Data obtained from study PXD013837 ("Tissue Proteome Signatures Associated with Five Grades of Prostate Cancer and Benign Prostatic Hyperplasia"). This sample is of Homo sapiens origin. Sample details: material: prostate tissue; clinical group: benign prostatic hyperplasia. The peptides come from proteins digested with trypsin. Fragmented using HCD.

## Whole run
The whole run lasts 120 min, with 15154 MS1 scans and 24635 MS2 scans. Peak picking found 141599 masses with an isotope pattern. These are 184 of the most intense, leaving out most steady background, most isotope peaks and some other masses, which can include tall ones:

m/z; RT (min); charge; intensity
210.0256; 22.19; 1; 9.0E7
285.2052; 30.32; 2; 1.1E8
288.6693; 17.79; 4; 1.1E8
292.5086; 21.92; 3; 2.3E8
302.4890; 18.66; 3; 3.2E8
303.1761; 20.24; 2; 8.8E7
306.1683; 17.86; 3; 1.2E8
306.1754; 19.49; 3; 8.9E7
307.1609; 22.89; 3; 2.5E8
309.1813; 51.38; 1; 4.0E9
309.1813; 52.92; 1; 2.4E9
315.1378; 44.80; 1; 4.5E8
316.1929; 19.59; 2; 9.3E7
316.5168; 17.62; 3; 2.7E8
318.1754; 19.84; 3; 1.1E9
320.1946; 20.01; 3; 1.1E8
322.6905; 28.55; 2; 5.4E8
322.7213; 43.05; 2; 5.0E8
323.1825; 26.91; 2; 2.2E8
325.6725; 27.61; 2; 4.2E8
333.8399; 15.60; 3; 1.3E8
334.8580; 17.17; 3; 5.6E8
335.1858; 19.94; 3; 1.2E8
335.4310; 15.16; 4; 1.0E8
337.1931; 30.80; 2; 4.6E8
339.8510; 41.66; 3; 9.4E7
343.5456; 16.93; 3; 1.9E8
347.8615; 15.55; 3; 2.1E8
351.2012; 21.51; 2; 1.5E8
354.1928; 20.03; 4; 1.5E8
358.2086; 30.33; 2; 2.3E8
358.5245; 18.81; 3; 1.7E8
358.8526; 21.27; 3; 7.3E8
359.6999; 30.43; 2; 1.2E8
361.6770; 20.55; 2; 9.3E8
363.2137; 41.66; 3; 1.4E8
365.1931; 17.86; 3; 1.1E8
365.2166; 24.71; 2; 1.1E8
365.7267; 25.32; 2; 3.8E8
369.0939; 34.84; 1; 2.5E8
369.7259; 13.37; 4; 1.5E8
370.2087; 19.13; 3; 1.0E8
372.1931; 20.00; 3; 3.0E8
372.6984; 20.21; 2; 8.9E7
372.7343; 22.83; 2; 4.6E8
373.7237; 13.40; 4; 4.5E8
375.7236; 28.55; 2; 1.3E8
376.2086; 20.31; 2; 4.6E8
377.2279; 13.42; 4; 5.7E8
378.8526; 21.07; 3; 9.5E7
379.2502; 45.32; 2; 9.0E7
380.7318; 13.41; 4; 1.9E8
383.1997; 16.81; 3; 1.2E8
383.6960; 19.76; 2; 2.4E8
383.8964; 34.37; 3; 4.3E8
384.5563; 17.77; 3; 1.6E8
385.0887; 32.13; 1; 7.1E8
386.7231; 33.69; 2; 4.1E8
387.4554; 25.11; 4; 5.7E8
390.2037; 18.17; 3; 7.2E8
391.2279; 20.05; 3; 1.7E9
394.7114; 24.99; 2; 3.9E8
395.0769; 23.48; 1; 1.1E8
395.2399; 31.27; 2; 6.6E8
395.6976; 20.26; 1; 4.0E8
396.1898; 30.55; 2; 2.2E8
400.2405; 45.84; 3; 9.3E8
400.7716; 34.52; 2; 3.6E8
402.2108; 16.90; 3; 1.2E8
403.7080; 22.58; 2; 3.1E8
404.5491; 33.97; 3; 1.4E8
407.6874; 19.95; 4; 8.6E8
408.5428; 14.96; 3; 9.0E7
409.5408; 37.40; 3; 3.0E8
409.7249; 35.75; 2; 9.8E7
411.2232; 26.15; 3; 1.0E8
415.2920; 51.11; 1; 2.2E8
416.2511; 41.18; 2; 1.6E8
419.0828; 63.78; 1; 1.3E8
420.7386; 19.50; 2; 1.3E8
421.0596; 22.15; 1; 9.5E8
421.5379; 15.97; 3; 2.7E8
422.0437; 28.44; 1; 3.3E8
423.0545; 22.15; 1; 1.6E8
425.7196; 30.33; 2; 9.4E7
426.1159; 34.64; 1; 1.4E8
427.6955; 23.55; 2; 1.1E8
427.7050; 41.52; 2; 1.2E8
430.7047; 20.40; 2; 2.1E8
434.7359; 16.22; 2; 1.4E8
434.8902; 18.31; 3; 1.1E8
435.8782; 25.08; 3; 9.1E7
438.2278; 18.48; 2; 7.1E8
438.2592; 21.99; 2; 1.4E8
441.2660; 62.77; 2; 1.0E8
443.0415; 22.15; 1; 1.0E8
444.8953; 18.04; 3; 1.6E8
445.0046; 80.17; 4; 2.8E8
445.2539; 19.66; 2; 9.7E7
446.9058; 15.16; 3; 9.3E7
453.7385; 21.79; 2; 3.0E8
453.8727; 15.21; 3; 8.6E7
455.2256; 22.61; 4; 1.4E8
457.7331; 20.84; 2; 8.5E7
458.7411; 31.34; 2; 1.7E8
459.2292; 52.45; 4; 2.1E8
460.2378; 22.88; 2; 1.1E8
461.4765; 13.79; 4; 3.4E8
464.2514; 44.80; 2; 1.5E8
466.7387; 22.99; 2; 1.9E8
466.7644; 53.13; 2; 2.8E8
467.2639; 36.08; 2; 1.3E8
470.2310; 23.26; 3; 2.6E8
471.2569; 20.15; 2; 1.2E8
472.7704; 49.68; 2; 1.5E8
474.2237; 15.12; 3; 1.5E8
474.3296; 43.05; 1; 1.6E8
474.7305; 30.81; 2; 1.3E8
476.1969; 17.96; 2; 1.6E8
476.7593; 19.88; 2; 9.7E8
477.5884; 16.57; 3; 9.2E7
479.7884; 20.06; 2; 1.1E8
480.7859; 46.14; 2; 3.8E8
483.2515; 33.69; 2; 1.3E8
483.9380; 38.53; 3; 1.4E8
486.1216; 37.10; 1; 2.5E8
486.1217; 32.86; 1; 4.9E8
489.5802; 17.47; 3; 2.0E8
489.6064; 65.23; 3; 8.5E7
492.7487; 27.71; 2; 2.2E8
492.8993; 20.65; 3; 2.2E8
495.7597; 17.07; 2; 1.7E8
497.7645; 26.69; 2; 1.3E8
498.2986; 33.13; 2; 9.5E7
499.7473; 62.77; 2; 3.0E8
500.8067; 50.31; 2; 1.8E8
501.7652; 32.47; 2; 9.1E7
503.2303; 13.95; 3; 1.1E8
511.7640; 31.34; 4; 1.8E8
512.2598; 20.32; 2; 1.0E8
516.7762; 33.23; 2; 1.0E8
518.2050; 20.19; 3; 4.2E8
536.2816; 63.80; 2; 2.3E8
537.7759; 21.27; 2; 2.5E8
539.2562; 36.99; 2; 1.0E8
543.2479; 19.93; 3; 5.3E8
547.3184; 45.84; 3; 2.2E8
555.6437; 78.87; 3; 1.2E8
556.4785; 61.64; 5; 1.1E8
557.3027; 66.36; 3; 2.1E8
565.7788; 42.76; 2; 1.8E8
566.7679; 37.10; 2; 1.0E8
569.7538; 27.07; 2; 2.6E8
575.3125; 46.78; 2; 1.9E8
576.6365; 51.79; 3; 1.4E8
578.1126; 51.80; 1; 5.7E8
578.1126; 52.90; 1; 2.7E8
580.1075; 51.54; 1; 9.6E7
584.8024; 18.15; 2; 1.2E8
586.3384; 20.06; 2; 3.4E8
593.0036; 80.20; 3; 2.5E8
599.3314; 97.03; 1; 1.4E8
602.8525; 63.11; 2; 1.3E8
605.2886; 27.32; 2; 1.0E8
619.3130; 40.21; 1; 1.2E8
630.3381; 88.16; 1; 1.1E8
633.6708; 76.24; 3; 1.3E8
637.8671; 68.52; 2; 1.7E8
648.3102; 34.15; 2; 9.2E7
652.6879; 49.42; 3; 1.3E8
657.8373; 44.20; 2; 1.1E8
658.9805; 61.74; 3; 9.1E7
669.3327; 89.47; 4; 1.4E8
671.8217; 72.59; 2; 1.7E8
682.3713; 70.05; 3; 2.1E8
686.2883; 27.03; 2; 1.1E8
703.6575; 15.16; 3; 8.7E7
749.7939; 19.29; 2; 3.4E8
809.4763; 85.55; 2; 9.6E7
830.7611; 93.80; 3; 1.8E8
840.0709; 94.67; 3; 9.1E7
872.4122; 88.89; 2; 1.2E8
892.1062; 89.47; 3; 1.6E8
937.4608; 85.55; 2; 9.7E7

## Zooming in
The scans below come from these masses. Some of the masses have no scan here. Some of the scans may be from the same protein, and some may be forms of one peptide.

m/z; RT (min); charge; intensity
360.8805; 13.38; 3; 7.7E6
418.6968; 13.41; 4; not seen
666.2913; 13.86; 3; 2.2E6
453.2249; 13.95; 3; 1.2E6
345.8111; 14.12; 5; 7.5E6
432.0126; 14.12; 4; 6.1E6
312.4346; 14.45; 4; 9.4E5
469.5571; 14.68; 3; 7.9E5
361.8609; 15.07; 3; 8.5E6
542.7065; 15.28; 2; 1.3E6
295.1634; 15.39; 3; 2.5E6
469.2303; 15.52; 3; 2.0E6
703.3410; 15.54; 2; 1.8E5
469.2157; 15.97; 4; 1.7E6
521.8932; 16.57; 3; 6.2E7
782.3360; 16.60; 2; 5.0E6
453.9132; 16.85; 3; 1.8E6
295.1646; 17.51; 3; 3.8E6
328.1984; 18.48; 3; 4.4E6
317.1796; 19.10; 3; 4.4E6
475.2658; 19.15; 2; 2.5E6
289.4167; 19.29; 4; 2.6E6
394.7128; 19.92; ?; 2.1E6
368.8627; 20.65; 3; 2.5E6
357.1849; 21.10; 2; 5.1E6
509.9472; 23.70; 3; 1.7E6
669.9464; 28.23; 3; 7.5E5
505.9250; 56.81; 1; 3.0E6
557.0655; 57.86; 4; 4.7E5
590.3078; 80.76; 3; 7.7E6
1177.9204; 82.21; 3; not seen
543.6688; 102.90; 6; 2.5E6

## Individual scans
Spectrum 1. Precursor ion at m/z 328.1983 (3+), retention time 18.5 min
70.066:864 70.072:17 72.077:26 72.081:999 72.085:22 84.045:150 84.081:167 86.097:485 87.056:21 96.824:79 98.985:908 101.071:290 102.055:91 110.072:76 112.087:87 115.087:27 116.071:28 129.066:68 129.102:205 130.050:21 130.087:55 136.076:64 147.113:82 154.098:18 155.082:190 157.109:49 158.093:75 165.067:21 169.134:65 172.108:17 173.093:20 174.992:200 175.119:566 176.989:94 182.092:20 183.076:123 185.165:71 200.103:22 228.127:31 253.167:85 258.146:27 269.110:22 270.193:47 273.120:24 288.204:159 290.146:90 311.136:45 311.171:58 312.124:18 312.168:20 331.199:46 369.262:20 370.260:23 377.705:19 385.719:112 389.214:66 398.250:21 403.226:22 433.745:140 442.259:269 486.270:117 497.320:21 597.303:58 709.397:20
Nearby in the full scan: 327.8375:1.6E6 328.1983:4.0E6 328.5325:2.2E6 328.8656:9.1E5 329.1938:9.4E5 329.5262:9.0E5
Marked peaks: 72.081: imm V; 70.066: imm P; 175.119: y1+; 86.097: imm L/I; 101.071: imm Q; 442.259: y7++; 84.045: imm Q-NH3; 433.745: y7-NH3++; 486.270: y4+; 385.719: y6++; 290.146: y2+; 112.087: imm R-NH3; 158.093: y1-NH3+; 185.165: a2+; 389.214: y3+; 597.303: y5-NH3+; 157.109: y1-H2O+; 270.193: int LR; 273.120: y2-NH3+; 398.250: int LRQ; 497.320: b4+; 369.262: b3+
Top hit: VLRQPVDR
Estimated confidence: very high

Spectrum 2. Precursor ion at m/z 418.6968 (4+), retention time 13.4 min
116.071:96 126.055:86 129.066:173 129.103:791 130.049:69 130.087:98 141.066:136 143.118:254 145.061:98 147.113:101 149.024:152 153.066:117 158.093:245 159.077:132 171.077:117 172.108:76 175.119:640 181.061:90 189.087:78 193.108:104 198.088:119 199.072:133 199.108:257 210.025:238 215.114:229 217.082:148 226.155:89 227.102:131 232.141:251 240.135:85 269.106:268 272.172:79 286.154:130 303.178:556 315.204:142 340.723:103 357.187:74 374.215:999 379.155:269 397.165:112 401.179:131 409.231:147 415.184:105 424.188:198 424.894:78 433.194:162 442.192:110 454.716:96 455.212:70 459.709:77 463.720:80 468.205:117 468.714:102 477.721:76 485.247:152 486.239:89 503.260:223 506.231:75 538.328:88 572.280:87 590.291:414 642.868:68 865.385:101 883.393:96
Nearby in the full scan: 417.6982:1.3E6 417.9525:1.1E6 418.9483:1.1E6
Marked peaks: 374.215: y4+; 175.119: y1+; 303.178: y3+; 590.291: y6+; 232.141: y2+; 158.093: y1-NH3+; 215.114: y2-NH3+; 503.260: y5+; 129.066: int GA; 433.194: b9-H2O++; 485.247: y5-H2O+; 217.082: int SE; 141.066: int AS-H2O; 199.072: int SE-H2O; 159.077: int AS; 286.154: y3-NH3+; 468.714: b10-H2O++; 865.385: b9-H2O+; 145.061: int SG; 883.393: b9+; 572.280: y6-H2O+; 240.135: b2-H2O+; 189.087: int SE-CO; 477.721: b10++; 357.187: y4-NH3+
Top hit: EKEHASGSGAQSEAAGR
Estimated confidence: very high

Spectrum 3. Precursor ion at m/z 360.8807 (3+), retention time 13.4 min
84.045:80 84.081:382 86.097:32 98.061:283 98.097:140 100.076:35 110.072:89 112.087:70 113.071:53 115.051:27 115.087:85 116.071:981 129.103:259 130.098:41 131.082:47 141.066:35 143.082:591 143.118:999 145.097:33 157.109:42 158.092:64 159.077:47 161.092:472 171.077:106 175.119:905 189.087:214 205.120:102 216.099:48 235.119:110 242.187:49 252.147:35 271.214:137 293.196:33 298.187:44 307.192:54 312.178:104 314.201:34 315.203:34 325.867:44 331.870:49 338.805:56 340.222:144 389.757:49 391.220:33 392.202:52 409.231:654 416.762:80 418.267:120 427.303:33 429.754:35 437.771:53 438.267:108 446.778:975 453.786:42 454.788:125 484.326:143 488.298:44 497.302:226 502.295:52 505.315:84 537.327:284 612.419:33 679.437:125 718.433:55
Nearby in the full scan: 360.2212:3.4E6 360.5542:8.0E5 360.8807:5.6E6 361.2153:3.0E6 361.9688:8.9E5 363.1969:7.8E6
Marked peaks: none made
Top hit: no reliable match

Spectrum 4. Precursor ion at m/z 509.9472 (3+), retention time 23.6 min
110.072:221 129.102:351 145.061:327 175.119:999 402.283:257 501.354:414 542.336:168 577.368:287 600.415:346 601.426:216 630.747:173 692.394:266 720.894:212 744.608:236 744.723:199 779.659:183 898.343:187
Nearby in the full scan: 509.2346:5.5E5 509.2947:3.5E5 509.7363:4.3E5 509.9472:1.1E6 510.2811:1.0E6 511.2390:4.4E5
Marked peaks: 175.119: y1+; 501.354: y4+; 600.415: y5+; 145.061: b2+; 577.368: y10++; 692.394: y12++; 402.283: y3+; 720.894: y13++
Top hit: SGDDVRNPSVVVKR
Estimated confidence: very high

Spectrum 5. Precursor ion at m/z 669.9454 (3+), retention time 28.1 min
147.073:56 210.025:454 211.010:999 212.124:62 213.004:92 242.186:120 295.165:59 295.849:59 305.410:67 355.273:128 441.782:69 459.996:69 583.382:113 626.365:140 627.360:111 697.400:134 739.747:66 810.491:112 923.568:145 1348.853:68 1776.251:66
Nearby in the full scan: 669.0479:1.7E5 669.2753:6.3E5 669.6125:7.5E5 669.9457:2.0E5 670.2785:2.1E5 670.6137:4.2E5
Marked peaks: none made
Top hit: not identified

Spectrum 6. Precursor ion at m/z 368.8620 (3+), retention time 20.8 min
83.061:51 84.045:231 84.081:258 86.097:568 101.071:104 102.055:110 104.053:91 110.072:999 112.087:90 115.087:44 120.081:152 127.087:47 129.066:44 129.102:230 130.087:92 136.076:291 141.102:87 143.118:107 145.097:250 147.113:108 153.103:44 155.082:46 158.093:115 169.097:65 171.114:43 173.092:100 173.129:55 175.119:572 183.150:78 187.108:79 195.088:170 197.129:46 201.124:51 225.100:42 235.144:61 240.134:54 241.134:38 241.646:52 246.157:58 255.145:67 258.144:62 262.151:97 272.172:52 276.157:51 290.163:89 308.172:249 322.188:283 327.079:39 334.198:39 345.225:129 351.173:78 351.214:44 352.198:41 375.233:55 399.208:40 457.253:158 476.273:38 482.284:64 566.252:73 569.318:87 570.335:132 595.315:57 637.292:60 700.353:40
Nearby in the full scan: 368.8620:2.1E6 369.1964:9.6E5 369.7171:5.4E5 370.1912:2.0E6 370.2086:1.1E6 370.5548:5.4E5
Marked peaks: 110.072: imm H; 175.119: y1+; 86.097: imm L/I; 308.172: b3+; 195.088: b2+; 345.225: y3+; 158.093: y1-NH3+; 143.118: int GI-CO; 104.053: imm M; 112.087: imm R-NH3; 290.163: b3-H2O+; 569.318: y5+; 482.284: y4+; 246.157: y2+; 241.646: y4++; 276.157: y5-H2O++; 171.114: int GI; 225.100: int SH; 399.208: y7++; 700.353: y6+
Top hit: HGIPMSHVAR
Estimated confidence: very high

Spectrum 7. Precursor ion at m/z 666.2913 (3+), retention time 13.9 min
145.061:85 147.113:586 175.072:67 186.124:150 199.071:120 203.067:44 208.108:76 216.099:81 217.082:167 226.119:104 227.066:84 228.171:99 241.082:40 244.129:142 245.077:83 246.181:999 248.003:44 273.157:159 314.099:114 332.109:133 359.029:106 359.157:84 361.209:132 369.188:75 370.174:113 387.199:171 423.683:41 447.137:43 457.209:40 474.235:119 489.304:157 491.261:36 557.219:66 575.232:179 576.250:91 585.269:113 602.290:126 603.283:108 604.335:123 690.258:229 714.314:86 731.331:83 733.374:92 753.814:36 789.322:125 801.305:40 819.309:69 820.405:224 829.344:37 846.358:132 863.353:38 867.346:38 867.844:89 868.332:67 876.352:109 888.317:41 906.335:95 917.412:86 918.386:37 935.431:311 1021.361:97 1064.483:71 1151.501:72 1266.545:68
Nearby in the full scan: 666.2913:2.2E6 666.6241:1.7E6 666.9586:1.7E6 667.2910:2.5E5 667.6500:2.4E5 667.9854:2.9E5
Marked peaks: 246.181: y2+; 147.113: y1+; 935.431: y8+; 820.405: y7+; 387.199: b4+; 217.082: int SE; 273.157: b3+; 489.304: y4+; 186.124: int GK; 244.129: int DK; 332.109: int EDS; 846.358: b8+; 361.209: y3+; 602.290: b6+; 604.335: y5+; 199.071: int SE-H2O; 474.235: b5+; 314.099: int EDS-H2O; 585.269: b6-NH3+; 370.174: b4-NH3+; 876.352: b16++; 228.171: y2-H2O+; 733.374: y6+; 917.412: y8-H2O+; 714.314: b7-NH3+; 145.061: b2+; 359.157: int DKD; 227.066: int ED-H2O; 245.077: int ED; 731.331: b7+; 216.099: int SQ; 369.188: b4-H2O+; 1151.501: y10+; 1064.483: y9+; 1266.545: y11+; 175.072: int DS-CO; 203.067: int DS; 447.137: int DSED; 423.683: b8++; 457.209: b5-NH3+; 867.346: b16-H2O++; 918.386: y16-NH3++; 753.814: y13-NH3++
Top hit: SGKNSQEDSEDSEDKDVK
Estimated confidence: very high

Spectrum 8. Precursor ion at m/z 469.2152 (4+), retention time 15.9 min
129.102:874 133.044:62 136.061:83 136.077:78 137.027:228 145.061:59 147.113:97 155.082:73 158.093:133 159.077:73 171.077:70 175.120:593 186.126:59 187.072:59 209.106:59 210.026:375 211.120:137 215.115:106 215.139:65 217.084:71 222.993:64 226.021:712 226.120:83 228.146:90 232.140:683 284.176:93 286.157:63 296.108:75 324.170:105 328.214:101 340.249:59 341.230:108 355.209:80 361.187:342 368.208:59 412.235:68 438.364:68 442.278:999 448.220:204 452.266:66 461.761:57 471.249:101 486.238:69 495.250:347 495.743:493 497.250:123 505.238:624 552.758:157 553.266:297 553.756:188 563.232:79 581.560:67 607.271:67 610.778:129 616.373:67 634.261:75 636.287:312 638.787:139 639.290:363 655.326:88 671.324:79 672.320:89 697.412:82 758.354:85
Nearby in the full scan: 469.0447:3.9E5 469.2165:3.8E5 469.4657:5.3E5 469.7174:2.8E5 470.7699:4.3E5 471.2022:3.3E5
Marked peaks: 232.140: y2+; 505.238: y5+; 175.120: y1+; 495.250: y10++; 361.187: y3+; 448.220: y4+; 552.758: y11++; 638.787: y13++; 158.093: y1-NH3+; 497.250: b5+; 215.115: y2-NH3+; 655.326: b7+; 758.354: y8-H2O+; 155.082: b2+; 486.238: y10-H2O++; 607.271: b12++; 368.208: b4+
Top hit: GPRGETGDDGRDGVGSEGR
Estimated confidence: very high

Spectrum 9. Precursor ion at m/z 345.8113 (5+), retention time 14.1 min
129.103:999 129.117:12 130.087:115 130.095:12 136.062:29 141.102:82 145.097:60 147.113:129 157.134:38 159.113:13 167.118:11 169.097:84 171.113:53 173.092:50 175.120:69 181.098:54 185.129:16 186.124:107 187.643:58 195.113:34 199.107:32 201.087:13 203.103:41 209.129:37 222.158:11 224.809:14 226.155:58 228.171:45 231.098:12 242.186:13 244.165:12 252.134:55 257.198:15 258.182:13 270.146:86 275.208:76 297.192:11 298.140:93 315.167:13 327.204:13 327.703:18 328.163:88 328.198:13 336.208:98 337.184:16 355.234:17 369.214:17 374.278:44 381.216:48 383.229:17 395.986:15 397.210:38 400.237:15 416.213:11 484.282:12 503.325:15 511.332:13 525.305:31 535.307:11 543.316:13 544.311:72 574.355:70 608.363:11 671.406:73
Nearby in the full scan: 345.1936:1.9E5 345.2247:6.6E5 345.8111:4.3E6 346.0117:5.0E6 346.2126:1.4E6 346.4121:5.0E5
Marked peaks: 129.103: y1-H2O+; 147.113: y1+; 130.087: y1-NH3+; 336.208: y6++; 298.140: int PAE; 270.146: int PTA; 275.208: y2+; 671.406: y6+; 574.355: y5+; 187.643: y3++; 226.155: b2+; 252.134: int PTA-H2O; 381.216: b4-NH3+; 374.278: y3+; 397.210: int PAEV; 209.129: b2-NH3+; 525.305: int PAEVK; 383.229: int PTAI; 503.325: y4+; 257.198: y2-H2O+; 327.204: b3+; 315.167: int EGK; 511.332: b5+; 258.182: y2-NH3+; 484.282: b14+++; 297.192: int KPA; 535.307: y10-NH3++; 416.213: int KTEG
Top hit: KPTAIKTEGKPAEVKK
Estimated confidence: very high

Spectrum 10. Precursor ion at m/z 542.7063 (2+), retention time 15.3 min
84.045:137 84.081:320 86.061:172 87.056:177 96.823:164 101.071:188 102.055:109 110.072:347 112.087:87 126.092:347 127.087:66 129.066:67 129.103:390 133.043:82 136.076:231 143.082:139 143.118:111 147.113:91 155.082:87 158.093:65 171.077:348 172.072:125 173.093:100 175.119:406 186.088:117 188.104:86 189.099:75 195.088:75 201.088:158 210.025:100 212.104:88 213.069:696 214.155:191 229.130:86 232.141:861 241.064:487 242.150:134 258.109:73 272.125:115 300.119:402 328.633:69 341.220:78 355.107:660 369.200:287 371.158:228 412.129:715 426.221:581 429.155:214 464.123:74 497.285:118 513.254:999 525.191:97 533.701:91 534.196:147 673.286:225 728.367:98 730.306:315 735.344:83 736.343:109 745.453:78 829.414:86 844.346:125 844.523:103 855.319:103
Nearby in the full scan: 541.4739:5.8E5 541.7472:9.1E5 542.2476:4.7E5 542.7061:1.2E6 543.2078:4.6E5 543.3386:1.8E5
Marked peaks: 513.254: y5+; 232.141: y2+; 412.129: b4+; 213.069: a2+; 355.107: b3+; 426.221: y4+; 241.064: b2+; 175.119: y1+; 110.072: imm H; 730.306: y7+; 369.200: y3+; 673.286: y6+; 429.155: int PNGC[Carbamidomethyl]; 87.056: imm N; 534.196: p-NH3++; 172.072: int NG; 844.346: y8+; 533.701: p-H2O++; 212.104: int PN; 112.087: imm R-NH3; 133.043: imm C(cam); 195.088: int GH; 328.633: y6-NH3++; 158.093: y1-NH3+
Top hit: C[Pyro-carbamidomethyl]PNGC[Carbamidomethyl]SGHGR
Estimated confidence: moderate

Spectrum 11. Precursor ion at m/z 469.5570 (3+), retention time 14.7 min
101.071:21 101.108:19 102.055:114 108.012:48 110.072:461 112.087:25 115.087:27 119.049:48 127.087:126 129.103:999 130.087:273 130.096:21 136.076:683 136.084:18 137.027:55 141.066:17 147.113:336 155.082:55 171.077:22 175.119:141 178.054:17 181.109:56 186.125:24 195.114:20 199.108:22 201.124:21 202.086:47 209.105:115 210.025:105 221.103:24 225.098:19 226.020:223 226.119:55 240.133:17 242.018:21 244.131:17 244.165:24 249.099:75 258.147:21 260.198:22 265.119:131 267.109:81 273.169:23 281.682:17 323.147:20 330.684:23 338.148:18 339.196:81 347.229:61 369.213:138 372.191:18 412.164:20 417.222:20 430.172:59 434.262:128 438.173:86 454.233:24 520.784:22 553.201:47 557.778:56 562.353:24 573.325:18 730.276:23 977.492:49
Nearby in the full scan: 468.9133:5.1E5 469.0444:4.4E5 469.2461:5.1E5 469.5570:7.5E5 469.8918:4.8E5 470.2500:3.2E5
Marked peaks: 129.103: y1-H2O+; 136.076: imm Y; 110.072: imm H; 147.113: y1+; 130.087: y1-NH3+; 265.119: a2+; 434.262: y4+; 209.105: int HA; 102.055: imm E; 438.173: int HAND; 267.109: int EH; 339.196: y6++; 249.099: int EH-H2O; 347.229: y3+; 430.172: b3+; 181.109: int HA-CO; 557.778: y10++; 977.492: y9+; 562.353: y5+; 273.169: y5-NH3++; 330.684: y6-NH3++; 730.276: b6+; 260.198: y2+; 201.124: int SL; 412.164: b3-H2O+; 323.147: int HAN; 101.108: imm K; 338.148: int EHA; 372.191: y10+++; 281.682: y5++; 244.131: int DK
Top hit: YEHANDDKSSLK
Estimated confidence: very high

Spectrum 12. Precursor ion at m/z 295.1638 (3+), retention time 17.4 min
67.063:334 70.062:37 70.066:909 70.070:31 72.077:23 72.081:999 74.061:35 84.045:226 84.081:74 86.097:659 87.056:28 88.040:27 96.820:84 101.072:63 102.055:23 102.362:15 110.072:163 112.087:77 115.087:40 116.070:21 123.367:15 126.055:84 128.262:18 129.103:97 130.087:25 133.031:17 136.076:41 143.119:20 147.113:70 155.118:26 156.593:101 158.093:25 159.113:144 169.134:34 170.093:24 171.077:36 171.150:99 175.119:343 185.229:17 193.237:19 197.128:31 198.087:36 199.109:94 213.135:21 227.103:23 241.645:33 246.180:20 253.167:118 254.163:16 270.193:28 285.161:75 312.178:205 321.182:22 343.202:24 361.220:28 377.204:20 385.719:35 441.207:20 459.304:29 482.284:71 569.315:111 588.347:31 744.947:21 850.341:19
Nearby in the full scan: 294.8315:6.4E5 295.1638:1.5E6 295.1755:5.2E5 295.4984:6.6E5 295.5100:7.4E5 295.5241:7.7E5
Marked peaks: 72.081: imm V; 86.097: imm L/I; 175.119: y1+; 84.045: imm Q-NH3; 312.178: y2+; 110.072: imm H; 569.315: y5+; 156.593: y2++; 112.087: imm R-NH3; 285.161: y5++; 482.284: y4+; 101.072: a1+; 198.087: b2-H2O+; 241.645: y4++; 158.093: y1-NH3+; 213.135: y3++; 441.207: b5-H2O+
Top hit: QSVSGLHR
Estimated confidence: very high

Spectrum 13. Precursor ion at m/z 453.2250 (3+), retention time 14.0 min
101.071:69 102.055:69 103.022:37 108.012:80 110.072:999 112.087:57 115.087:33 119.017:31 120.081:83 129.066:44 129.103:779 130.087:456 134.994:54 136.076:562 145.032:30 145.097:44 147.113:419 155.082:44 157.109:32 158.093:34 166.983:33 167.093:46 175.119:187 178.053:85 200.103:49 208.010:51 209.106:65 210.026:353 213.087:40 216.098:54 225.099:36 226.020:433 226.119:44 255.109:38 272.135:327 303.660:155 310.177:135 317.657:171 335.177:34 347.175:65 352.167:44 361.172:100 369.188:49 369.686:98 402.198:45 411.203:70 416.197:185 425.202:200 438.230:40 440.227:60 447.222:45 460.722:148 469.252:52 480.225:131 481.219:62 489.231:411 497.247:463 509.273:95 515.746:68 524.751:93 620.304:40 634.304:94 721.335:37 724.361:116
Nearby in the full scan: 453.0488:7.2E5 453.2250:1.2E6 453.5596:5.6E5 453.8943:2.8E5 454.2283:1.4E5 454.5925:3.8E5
Marked peaks: 110.072: imm H; 129.103: y1-H2O+; 136.076: imm Y; 497.247: b5+; 130.087: y1-NH3+; 147.113: y1+; 489.231: b10++; 272.135: b2+; 425.202: b8++; 416.197: b8-H2O++; 317.657: b6++; 460.722: b9++; 310.177: y2+; 480.225: b5-NH3+; 724.361: y7+; 361.172: b7++; 509.273: y5+; 634.304: b6+; 524.751: b11++; 101.071: imm Q; 515.746: b11-H2O++; 440.227: b4+; 112.087: imm R-NH3; 216.098: int SQ; 469.252: a5+; 200.103: int QA; 369.188: b3+; 447.222: p-H2O+++; 226.119: int PAG; 129.066: int AG; 620.304: y6-NH3+; 213.087: int DP; 438.230: y4+; 255.109: b2-NH3+; 721.335: b7+; 225.099: int HS
Top hit: RDPAGHSQAGAYK
Estimated confidence: very high

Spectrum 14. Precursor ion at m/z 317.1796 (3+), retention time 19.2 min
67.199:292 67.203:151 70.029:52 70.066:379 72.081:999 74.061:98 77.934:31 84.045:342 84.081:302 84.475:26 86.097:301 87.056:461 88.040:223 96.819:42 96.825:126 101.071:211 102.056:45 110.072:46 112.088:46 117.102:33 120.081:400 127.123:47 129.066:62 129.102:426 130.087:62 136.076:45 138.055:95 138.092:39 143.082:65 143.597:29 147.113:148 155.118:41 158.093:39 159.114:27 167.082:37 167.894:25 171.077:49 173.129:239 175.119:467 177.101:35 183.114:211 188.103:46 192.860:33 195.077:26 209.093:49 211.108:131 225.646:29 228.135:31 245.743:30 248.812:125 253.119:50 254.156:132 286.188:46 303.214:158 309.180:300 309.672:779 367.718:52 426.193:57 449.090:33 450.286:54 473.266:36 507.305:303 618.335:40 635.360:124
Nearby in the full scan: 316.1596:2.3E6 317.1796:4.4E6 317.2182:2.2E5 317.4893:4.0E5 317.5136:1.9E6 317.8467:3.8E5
Marked peaks: 72.081: imm V; 309.672: y5-NH3++; 175.119: y1+; 87.056: a1+; 120.081: imm F; 84.045: imm Q-NH3; 507.305: y4+; 84.081: imm K-NH3; 101.071: imm Q; 303.214: y2+; 254.156: y4++; 635.360: y5+; 74.061: imm T; 426.193: b4-NH3+; 450.286: y3+; 367.718: y6++; 188.103: a2+; 286.188: y2-NH3+; 112.088: imm R-NH3; 618.335: y5-NH3+; 158.093: y1-NH3+; 228.135: int VQ; 143.597: y2-NH3++; 225.646: y3++
Top hit: NTVQGFKR
Estimated confidence: very high

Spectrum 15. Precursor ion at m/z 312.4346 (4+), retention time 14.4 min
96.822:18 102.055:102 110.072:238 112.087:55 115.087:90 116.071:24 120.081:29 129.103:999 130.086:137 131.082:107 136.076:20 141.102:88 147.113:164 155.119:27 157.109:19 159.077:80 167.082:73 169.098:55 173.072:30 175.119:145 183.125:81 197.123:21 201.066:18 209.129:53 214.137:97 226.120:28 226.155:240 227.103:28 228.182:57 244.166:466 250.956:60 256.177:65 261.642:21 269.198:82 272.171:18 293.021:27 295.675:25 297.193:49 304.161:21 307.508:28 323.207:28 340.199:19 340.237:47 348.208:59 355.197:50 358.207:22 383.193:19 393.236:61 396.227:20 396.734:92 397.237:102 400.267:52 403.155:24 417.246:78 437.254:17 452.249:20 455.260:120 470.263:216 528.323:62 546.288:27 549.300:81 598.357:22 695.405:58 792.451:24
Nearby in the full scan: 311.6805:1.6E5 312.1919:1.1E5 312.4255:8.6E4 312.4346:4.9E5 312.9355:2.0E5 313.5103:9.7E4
Marked peaks: 129.103: y1-H2O+; 147.113: y1+; 130.086: y1-NH3+; 455.260: y5+; 131.082: y3++; 695.405: b8+; 792.451: b9+; 598.357: b7+; 358.207: y4+; 340.199: y4-H2O+
Top hit: GGGLSLLPPPPGGK
Estimated confidence: high

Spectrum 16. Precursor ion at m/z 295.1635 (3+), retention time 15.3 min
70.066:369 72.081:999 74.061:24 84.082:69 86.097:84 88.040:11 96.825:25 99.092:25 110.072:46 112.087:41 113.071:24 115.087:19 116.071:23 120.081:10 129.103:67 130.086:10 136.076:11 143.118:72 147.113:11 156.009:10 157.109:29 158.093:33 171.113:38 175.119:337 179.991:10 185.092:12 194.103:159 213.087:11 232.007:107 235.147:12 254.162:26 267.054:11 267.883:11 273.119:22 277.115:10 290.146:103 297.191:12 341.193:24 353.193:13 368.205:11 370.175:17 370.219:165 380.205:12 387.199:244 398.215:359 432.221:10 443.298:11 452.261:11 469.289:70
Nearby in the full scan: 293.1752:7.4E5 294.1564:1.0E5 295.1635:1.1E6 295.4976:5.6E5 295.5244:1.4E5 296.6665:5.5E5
Marked peaks: 72.081: imm V; 70.066: imm P; 398.215: b4+; 175.119: y1+; 387.199: y3+; 370.219: a4+; 194.103: y3++; 290.146: y2+; 112.087: imm R-NH3; 158.093: y1-NH3+; 157.109: y1-H2O+; 254.162: b2+; 341.193: b3+; 273.119: y2-NH3+; 370.175: y3-NH3+; 185.092: int PS; 380.205: b4-H2O+; 88.040: imm D; 213.087: int PD
Top hit: RPSGVPDR
Estimated confidence: very high

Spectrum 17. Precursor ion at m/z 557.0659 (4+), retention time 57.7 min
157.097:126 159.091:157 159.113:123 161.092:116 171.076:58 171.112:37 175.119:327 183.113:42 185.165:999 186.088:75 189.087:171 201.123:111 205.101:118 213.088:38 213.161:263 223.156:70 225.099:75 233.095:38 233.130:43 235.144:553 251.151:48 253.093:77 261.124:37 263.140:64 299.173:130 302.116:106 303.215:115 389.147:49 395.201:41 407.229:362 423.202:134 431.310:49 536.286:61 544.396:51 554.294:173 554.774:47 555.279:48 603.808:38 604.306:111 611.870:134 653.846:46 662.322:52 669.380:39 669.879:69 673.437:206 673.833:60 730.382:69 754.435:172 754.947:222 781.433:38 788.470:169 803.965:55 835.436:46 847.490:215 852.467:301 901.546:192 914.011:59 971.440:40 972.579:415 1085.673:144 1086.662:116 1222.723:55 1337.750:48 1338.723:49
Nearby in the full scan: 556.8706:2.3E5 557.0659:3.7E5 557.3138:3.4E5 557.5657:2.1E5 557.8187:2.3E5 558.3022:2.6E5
Marked peaks: 185.165: a2+; 972.579: y8+; 175.119: y1+; 213.161: b2+; 847.490: y15++; 673.437: y5+; 901.546: y7+; 754.435: y13++; 189.087: int ST; 788.470: y6+; 1085.673: y9+; 611.870: y10++; 423.202: int GIDH; 157.097: int VG; 205.101: int TM-CO; 161.092: int ST-CO; 303.215: y2+; 201.123: int IS; 253.093: int DH; 225.099: int DH-CO; 223.156: int HL-CO; 171.076: int ST-H2O; 803.965: y14++; 1222.723: y10+; 544.396: y4+; 431.310: y3+; 1337.750: y11+; 251.151: int HL; 653.846: b13-H2O++; 183.113: int IS-H2O; 669.380: y11++; 233.095: int TM; 171.112: int GI
Top hit: VISTMSVGIDHLALDEIKKR
Estimated confidence: very high

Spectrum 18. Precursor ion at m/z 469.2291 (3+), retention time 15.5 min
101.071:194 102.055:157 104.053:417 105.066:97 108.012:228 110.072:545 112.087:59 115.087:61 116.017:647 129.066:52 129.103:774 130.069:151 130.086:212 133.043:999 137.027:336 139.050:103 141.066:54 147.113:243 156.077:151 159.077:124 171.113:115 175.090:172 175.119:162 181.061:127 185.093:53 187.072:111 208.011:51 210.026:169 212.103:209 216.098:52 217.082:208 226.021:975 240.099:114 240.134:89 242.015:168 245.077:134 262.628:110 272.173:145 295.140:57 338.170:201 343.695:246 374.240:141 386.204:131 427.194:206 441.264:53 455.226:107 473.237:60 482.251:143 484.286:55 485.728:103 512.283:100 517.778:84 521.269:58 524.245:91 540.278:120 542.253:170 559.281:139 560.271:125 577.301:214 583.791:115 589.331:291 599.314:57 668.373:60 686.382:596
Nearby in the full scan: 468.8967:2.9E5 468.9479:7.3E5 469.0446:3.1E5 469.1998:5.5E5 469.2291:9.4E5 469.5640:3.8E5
Marked peaks: 133.043: imm C(cam); 129.103: y1-H2O+; 686.382: y6+; 589.331: y5+; 343.695: y6++; 147.113: y1+; 130.086: y1-NH3+; 427.194: int PSQN; 101.071: imm Q; 542.253: b5-H2O+; 102.055: imm E; 374.240: y3+; 386.204: b3+; 560.271: b5+; 540.278: int PSQNL; 455.226: b4-H2O+; 240.134: b2-NH3+; 473.237: b4+; 668.373: y6-H2O+; 484.286: y4-H2O+; 185.093: b3-NH3++
Top hit: KQESSC[Carbamidomethyl]PSQNLK
Estimated confidence: very high

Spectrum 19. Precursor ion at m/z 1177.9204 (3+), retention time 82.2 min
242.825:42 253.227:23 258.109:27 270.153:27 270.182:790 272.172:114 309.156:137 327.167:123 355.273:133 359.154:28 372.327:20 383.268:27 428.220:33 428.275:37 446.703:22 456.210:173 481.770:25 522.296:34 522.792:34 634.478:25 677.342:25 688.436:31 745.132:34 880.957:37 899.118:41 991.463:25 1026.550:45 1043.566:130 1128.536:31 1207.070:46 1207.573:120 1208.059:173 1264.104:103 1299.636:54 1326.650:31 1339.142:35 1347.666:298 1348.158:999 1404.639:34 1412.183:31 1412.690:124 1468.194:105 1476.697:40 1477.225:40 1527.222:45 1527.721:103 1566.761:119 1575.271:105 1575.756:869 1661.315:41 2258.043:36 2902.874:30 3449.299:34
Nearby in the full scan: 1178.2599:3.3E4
Marked peaks: 270.182: b3+; 1347.666: y24++; 456.210: int PTQE; 309.156: int PTQ-H2O; 355.273: a4+; 1043.566: y8+; 327.167: int PTQ; 1207.573: y21++ 13C; 1566.761: y28-NH3++; 272.172: y2+; 1575.271: y28++; 1207.070: y21++; 1026.550: y8-NH3+; 428.275: y3+; 1339.142: y24-NH3++; 522.296: y8++; 688.436: y5+; 1412.183: y25++; 383.268: b4+
Top hit: VLGLPTQEPALGTTC[Carbamidomethyl]YASGWGSIEPEEFLRPR
Estimated confidence: high

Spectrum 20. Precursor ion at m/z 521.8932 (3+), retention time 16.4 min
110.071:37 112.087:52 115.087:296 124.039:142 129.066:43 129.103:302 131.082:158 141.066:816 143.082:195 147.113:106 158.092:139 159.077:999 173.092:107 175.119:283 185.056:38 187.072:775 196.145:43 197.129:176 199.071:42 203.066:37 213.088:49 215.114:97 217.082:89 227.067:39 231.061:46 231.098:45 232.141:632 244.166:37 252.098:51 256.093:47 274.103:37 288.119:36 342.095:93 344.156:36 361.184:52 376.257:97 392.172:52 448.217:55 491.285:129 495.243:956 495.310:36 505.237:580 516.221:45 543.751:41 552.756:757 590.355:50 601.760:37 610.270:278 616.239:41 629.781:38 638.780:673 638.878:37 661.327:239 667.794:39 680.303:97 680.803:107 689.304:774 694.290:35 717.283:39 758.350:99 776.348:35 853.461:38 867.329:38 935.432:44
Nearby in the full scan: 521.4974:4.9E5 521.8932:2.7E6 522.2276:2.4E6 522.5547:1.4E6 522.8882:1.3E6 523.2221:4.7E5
Against scan 8, this peptide measures about 310.17 Da lighter. Shared peaks include that scan's y1+, y2+, y3+, y4+, y5+, y10++, y11++ and y13++. Moved by the same mass: scan 8's b5+ to 187.072 (b2+ here).
Marked peaks: 159.077: a2+; 495.243: y10++; 187.072: b2+; 689.304: y14++; 552.756: y11++; 638.780: y13++; 232.141: y2+; 505.237: y5+; 175.119: y1+; 610.270: y12++; 661.327: y7+; 158.092: y1-NH3+; 680.803: y14-H2O++ 13C; 758.350: y8-H2O+; 680.303: y14-H2O++; 215.114: y2-NH3+; 217.082: int SE; 448.217: y4+; 361.184: y3+; 112.087: imm R-NH3; 213.088: int ET-H2O; 256.093: int TGD-H2O; 231.061: int DD; 516.221: p-NH3+++; 231.098: int ET; 199.071: int SE-H2O; 543.751: y11-H2O++; 629.781: y13-H2O++; 274.103: int TGD; 203.066: int DD-CO; 601.760: y12-NH3++; 288.119: b3+; 344.156: y3-NH3+; 776.348: y8+
Top hit: GETGDDGRDGVGSEGR
Estimated confidence: very high

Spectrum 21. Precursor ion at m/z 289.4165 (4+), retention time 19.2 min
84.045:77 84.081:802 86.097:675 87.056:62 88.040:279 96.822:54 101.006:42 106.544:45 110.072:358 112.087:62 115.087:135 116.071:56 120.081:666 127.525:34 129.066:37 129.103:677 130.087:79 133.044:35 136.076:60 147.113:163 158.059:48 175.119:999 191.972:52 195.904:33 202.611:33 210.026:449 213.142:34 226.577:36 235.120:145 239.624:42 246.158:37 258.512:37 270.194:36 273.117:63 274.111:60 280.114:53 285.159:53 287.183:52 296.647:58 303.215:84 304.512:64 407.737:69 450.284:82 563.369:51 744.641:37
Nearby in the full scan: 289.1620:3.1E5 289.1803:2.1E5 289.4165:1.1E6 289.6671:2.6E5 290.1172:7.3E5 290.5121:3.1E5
Marked peaks: 175.119: y1+; 84.081: imm K-NH3; 86.097: imm L/I; 120.081: imm F; 110.072: imm H; 88.040: a1+; 235.120: int PH; 303.215: y2+; 450.284: y3+; 407.737: y6++; 304.512: y7+++; 87.056: imm N; 112.087: imm R-NH3; 296.647: b5++; 285.159: p-NH3++++; 563.369: y4+; 239.624: b4++
Top hit: DKPHNIFKR
Estimated confidence: very high

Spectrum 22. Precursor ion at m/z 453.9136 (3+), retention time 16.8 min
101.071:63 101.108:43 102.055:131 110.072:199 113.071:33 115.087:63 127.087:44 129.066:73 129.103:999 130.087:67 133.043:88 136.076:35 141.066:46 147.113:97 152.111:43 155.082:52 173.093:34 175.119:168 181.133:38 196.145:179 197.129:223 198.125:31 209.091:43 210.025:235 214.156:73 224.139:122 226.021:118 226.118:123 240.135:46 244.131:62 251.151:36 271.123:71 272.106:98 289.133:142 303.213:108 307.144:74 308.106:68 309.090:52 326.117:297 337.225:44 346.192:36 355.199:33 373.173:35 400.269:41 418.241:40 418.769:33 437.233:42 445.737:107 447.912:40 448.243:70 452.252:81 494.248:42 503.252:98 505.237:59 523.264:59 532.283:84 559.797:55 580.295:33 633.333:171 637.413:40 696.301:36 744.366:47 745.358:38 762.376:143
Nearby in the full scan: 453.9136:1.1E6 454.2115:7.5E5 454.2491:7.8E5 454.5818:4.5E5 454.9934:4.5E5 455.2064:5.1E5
Marked peaks: 129.103: y1-H2O+; 633.333: y5+; 762.376: y6+; 102.055: imm E; 224.139: b2-H2O+; 303.213: y2+; 445.737: y7++; 503.252: y8++; 147.113: y1+; 532.283: y4+; 452.252: b4-H2O+; 214.156: a2+; 130.087: y1-NH3+; 101.071: a1+; 559.797: y9++; 744.366: y6-H2O+; 337.225: b3-H2O+; 152.111: y2++; 101.108: imm K; 494.248: y8-H2O++; 418.241: y3+; 447.912: p-H2O+++; 373.173: int DKE; 355.199: b6-H2O++
Top hit: QLIDKETNDRK
Estimated confidence: very high

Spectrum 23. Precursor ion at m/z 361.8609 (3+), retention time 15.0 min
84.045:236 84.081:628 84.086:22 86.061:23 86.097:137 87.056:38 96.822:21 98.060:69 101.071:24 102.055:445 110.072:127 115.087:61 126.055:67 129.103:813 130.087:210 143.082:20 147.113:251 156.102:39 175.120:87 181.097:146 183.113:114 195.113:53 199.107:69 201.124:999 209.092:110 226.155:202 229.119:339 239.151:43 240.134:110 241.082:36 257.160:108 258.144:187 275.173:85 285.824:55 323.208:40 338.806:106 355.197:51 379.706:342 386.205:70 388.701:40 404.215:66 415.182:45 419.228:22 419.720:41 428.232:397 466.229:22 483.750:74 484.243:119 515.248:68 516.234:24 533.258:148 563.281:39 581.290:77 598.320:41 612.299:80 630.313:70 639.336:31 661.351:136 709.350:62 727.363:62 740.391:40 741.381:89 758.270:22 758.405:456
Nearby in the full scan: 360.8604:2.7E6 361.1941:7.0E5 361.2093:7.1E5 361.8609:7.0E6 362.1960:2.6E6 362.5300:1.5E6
Marked peaks: 201.124: a2+; 129.103: y1-H2O+; 84.081: imm K-NH3; 758.405: y6+; 102.055: imm E; 428.232: y7++; 379.706: y6++; 229.119: b2+; 147.113: y1+; 84.045: imm E-H2O; 130.087: y1-NH3+; 226.155: int PK; 258.144: y2-NH3+; 533.258: y4+; 661.351: y5+; 484.243: y8-NH3++; 257.160: y2-H2O+; 741.381: y6-NH3+; 275.173: y2+; 612.299: int PKEEQ; 581.290: int PPKEE; 483.750: y8-H2O++; 386.205: y3-H2O+; 515.248: y4-H2O+; 404.215: y3+; 709.350: int PPKEEQ; 285.824: y7+++; 195.113: int PP; 355.197: int PKE; 419.720: y7-NH3++; 323.208: int PPK; 740.391: y6-H2O+; 516.234: y4-NH3+; 101.071: imm Q; 419.228: y7-H2O++
Top hit: VEPPKEEQK
Estimated confidence: very high

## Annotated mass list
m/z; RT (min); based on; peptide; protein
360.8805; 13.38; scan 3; unknown; -
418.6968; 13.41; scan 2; EKEHASGSGAQSEAAGR; NUMA1
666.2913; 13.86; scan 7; SGKNSQEDSEDSEDKDVK; NUCKS1
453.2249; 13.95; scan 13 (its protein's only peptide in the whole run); RDPAGHSQAGAYK; DGLUCY (or a close relative) (rests on one peptide)
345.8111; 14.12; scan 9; KPTAIKTEGKPAEVKK; MAP4
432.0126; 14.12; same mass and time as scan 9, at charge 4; KPTAIKTEGKPAEVKK; MAP4
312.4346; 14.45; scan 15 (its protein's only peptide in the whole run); GGGLSLLPPPPGGK; NECAP1 (rests on one peptide)
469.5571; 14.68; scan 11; YEHANDDKSSLK; PDXDC1
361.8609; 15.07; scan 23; VEPPKEEQK; HSPA4
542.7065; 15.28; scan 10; C[Pyro-carbamidomethyl]PNGC[Carbamidomethyl]SGHGR (uncertain); TNC, if the peptide is right
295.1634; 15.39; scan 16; RPSGVPDR; Immunoglobulin lambda-1 light chain (P0DOX8) (or a close relative)
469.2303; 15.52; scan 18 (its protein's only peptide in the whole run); KQESSC[Carbamidomethyl]PSQNLK; APPL2 (rests on one peptide)
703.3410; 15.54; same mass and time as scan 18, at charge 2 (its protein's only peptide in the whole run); KQESSC[Carbamidomethyl]PSQNLK; APPL2 (rests on one peptide)
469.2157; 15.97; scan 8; GPRGETGDDGRDGVGSEGR; COL6A3
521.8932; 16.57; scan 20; GETGDDGRDGVGSEGR; COL6A3
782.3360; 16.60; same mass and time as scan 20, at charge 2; GETGDDGRDGVGSEGR; COL6A3
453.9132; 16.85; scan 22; QLIDKETNDRK; DSP
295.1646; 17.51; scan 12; QSVSGLHR; LRRC47
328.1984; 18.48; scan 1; VLRQPVDR; MAOB
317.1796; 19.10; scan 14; NTVQGFKR; HSPA4
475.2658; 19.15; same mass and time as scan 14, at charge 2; NTVQGFKR; HSPA4
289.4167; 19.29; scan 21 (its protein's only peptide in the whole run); DKPHNIFKR; DNAJB1 (rests on one peptide)
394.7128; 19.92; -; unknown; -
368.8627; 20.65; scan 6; HGIPMSHVAR; ACP1
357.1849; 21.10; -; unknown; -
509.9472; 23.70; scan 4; SGDDVRNPSVVVKR; COL6A3
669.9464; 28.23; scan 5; unknown; -
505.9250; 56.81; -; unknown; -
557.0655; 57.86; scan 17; VISTMSVGIDHLALDEIKKR; GRHPR
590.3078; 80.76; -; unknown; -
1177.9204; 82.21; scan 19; VLGLPTQEPALGTTC[Carbamidomethyl]YASGWGSIEPEEFLRPR; KLK2
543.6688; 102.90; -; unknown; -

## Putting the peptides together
- Scans 4, 8 and 20: 3 peptides of Collagen alpha-3(VI) chain (COL6A3, P12111). These scans cover residues 1144-1157 and 2288-2306 of its 3177 residues.
- Scans 14 and 23: 2 peptides of Heat shock 70 kDa protein 4 (HSPA4, P34932). These scans cover residues 62-69 and 790-798 of its 840 residues.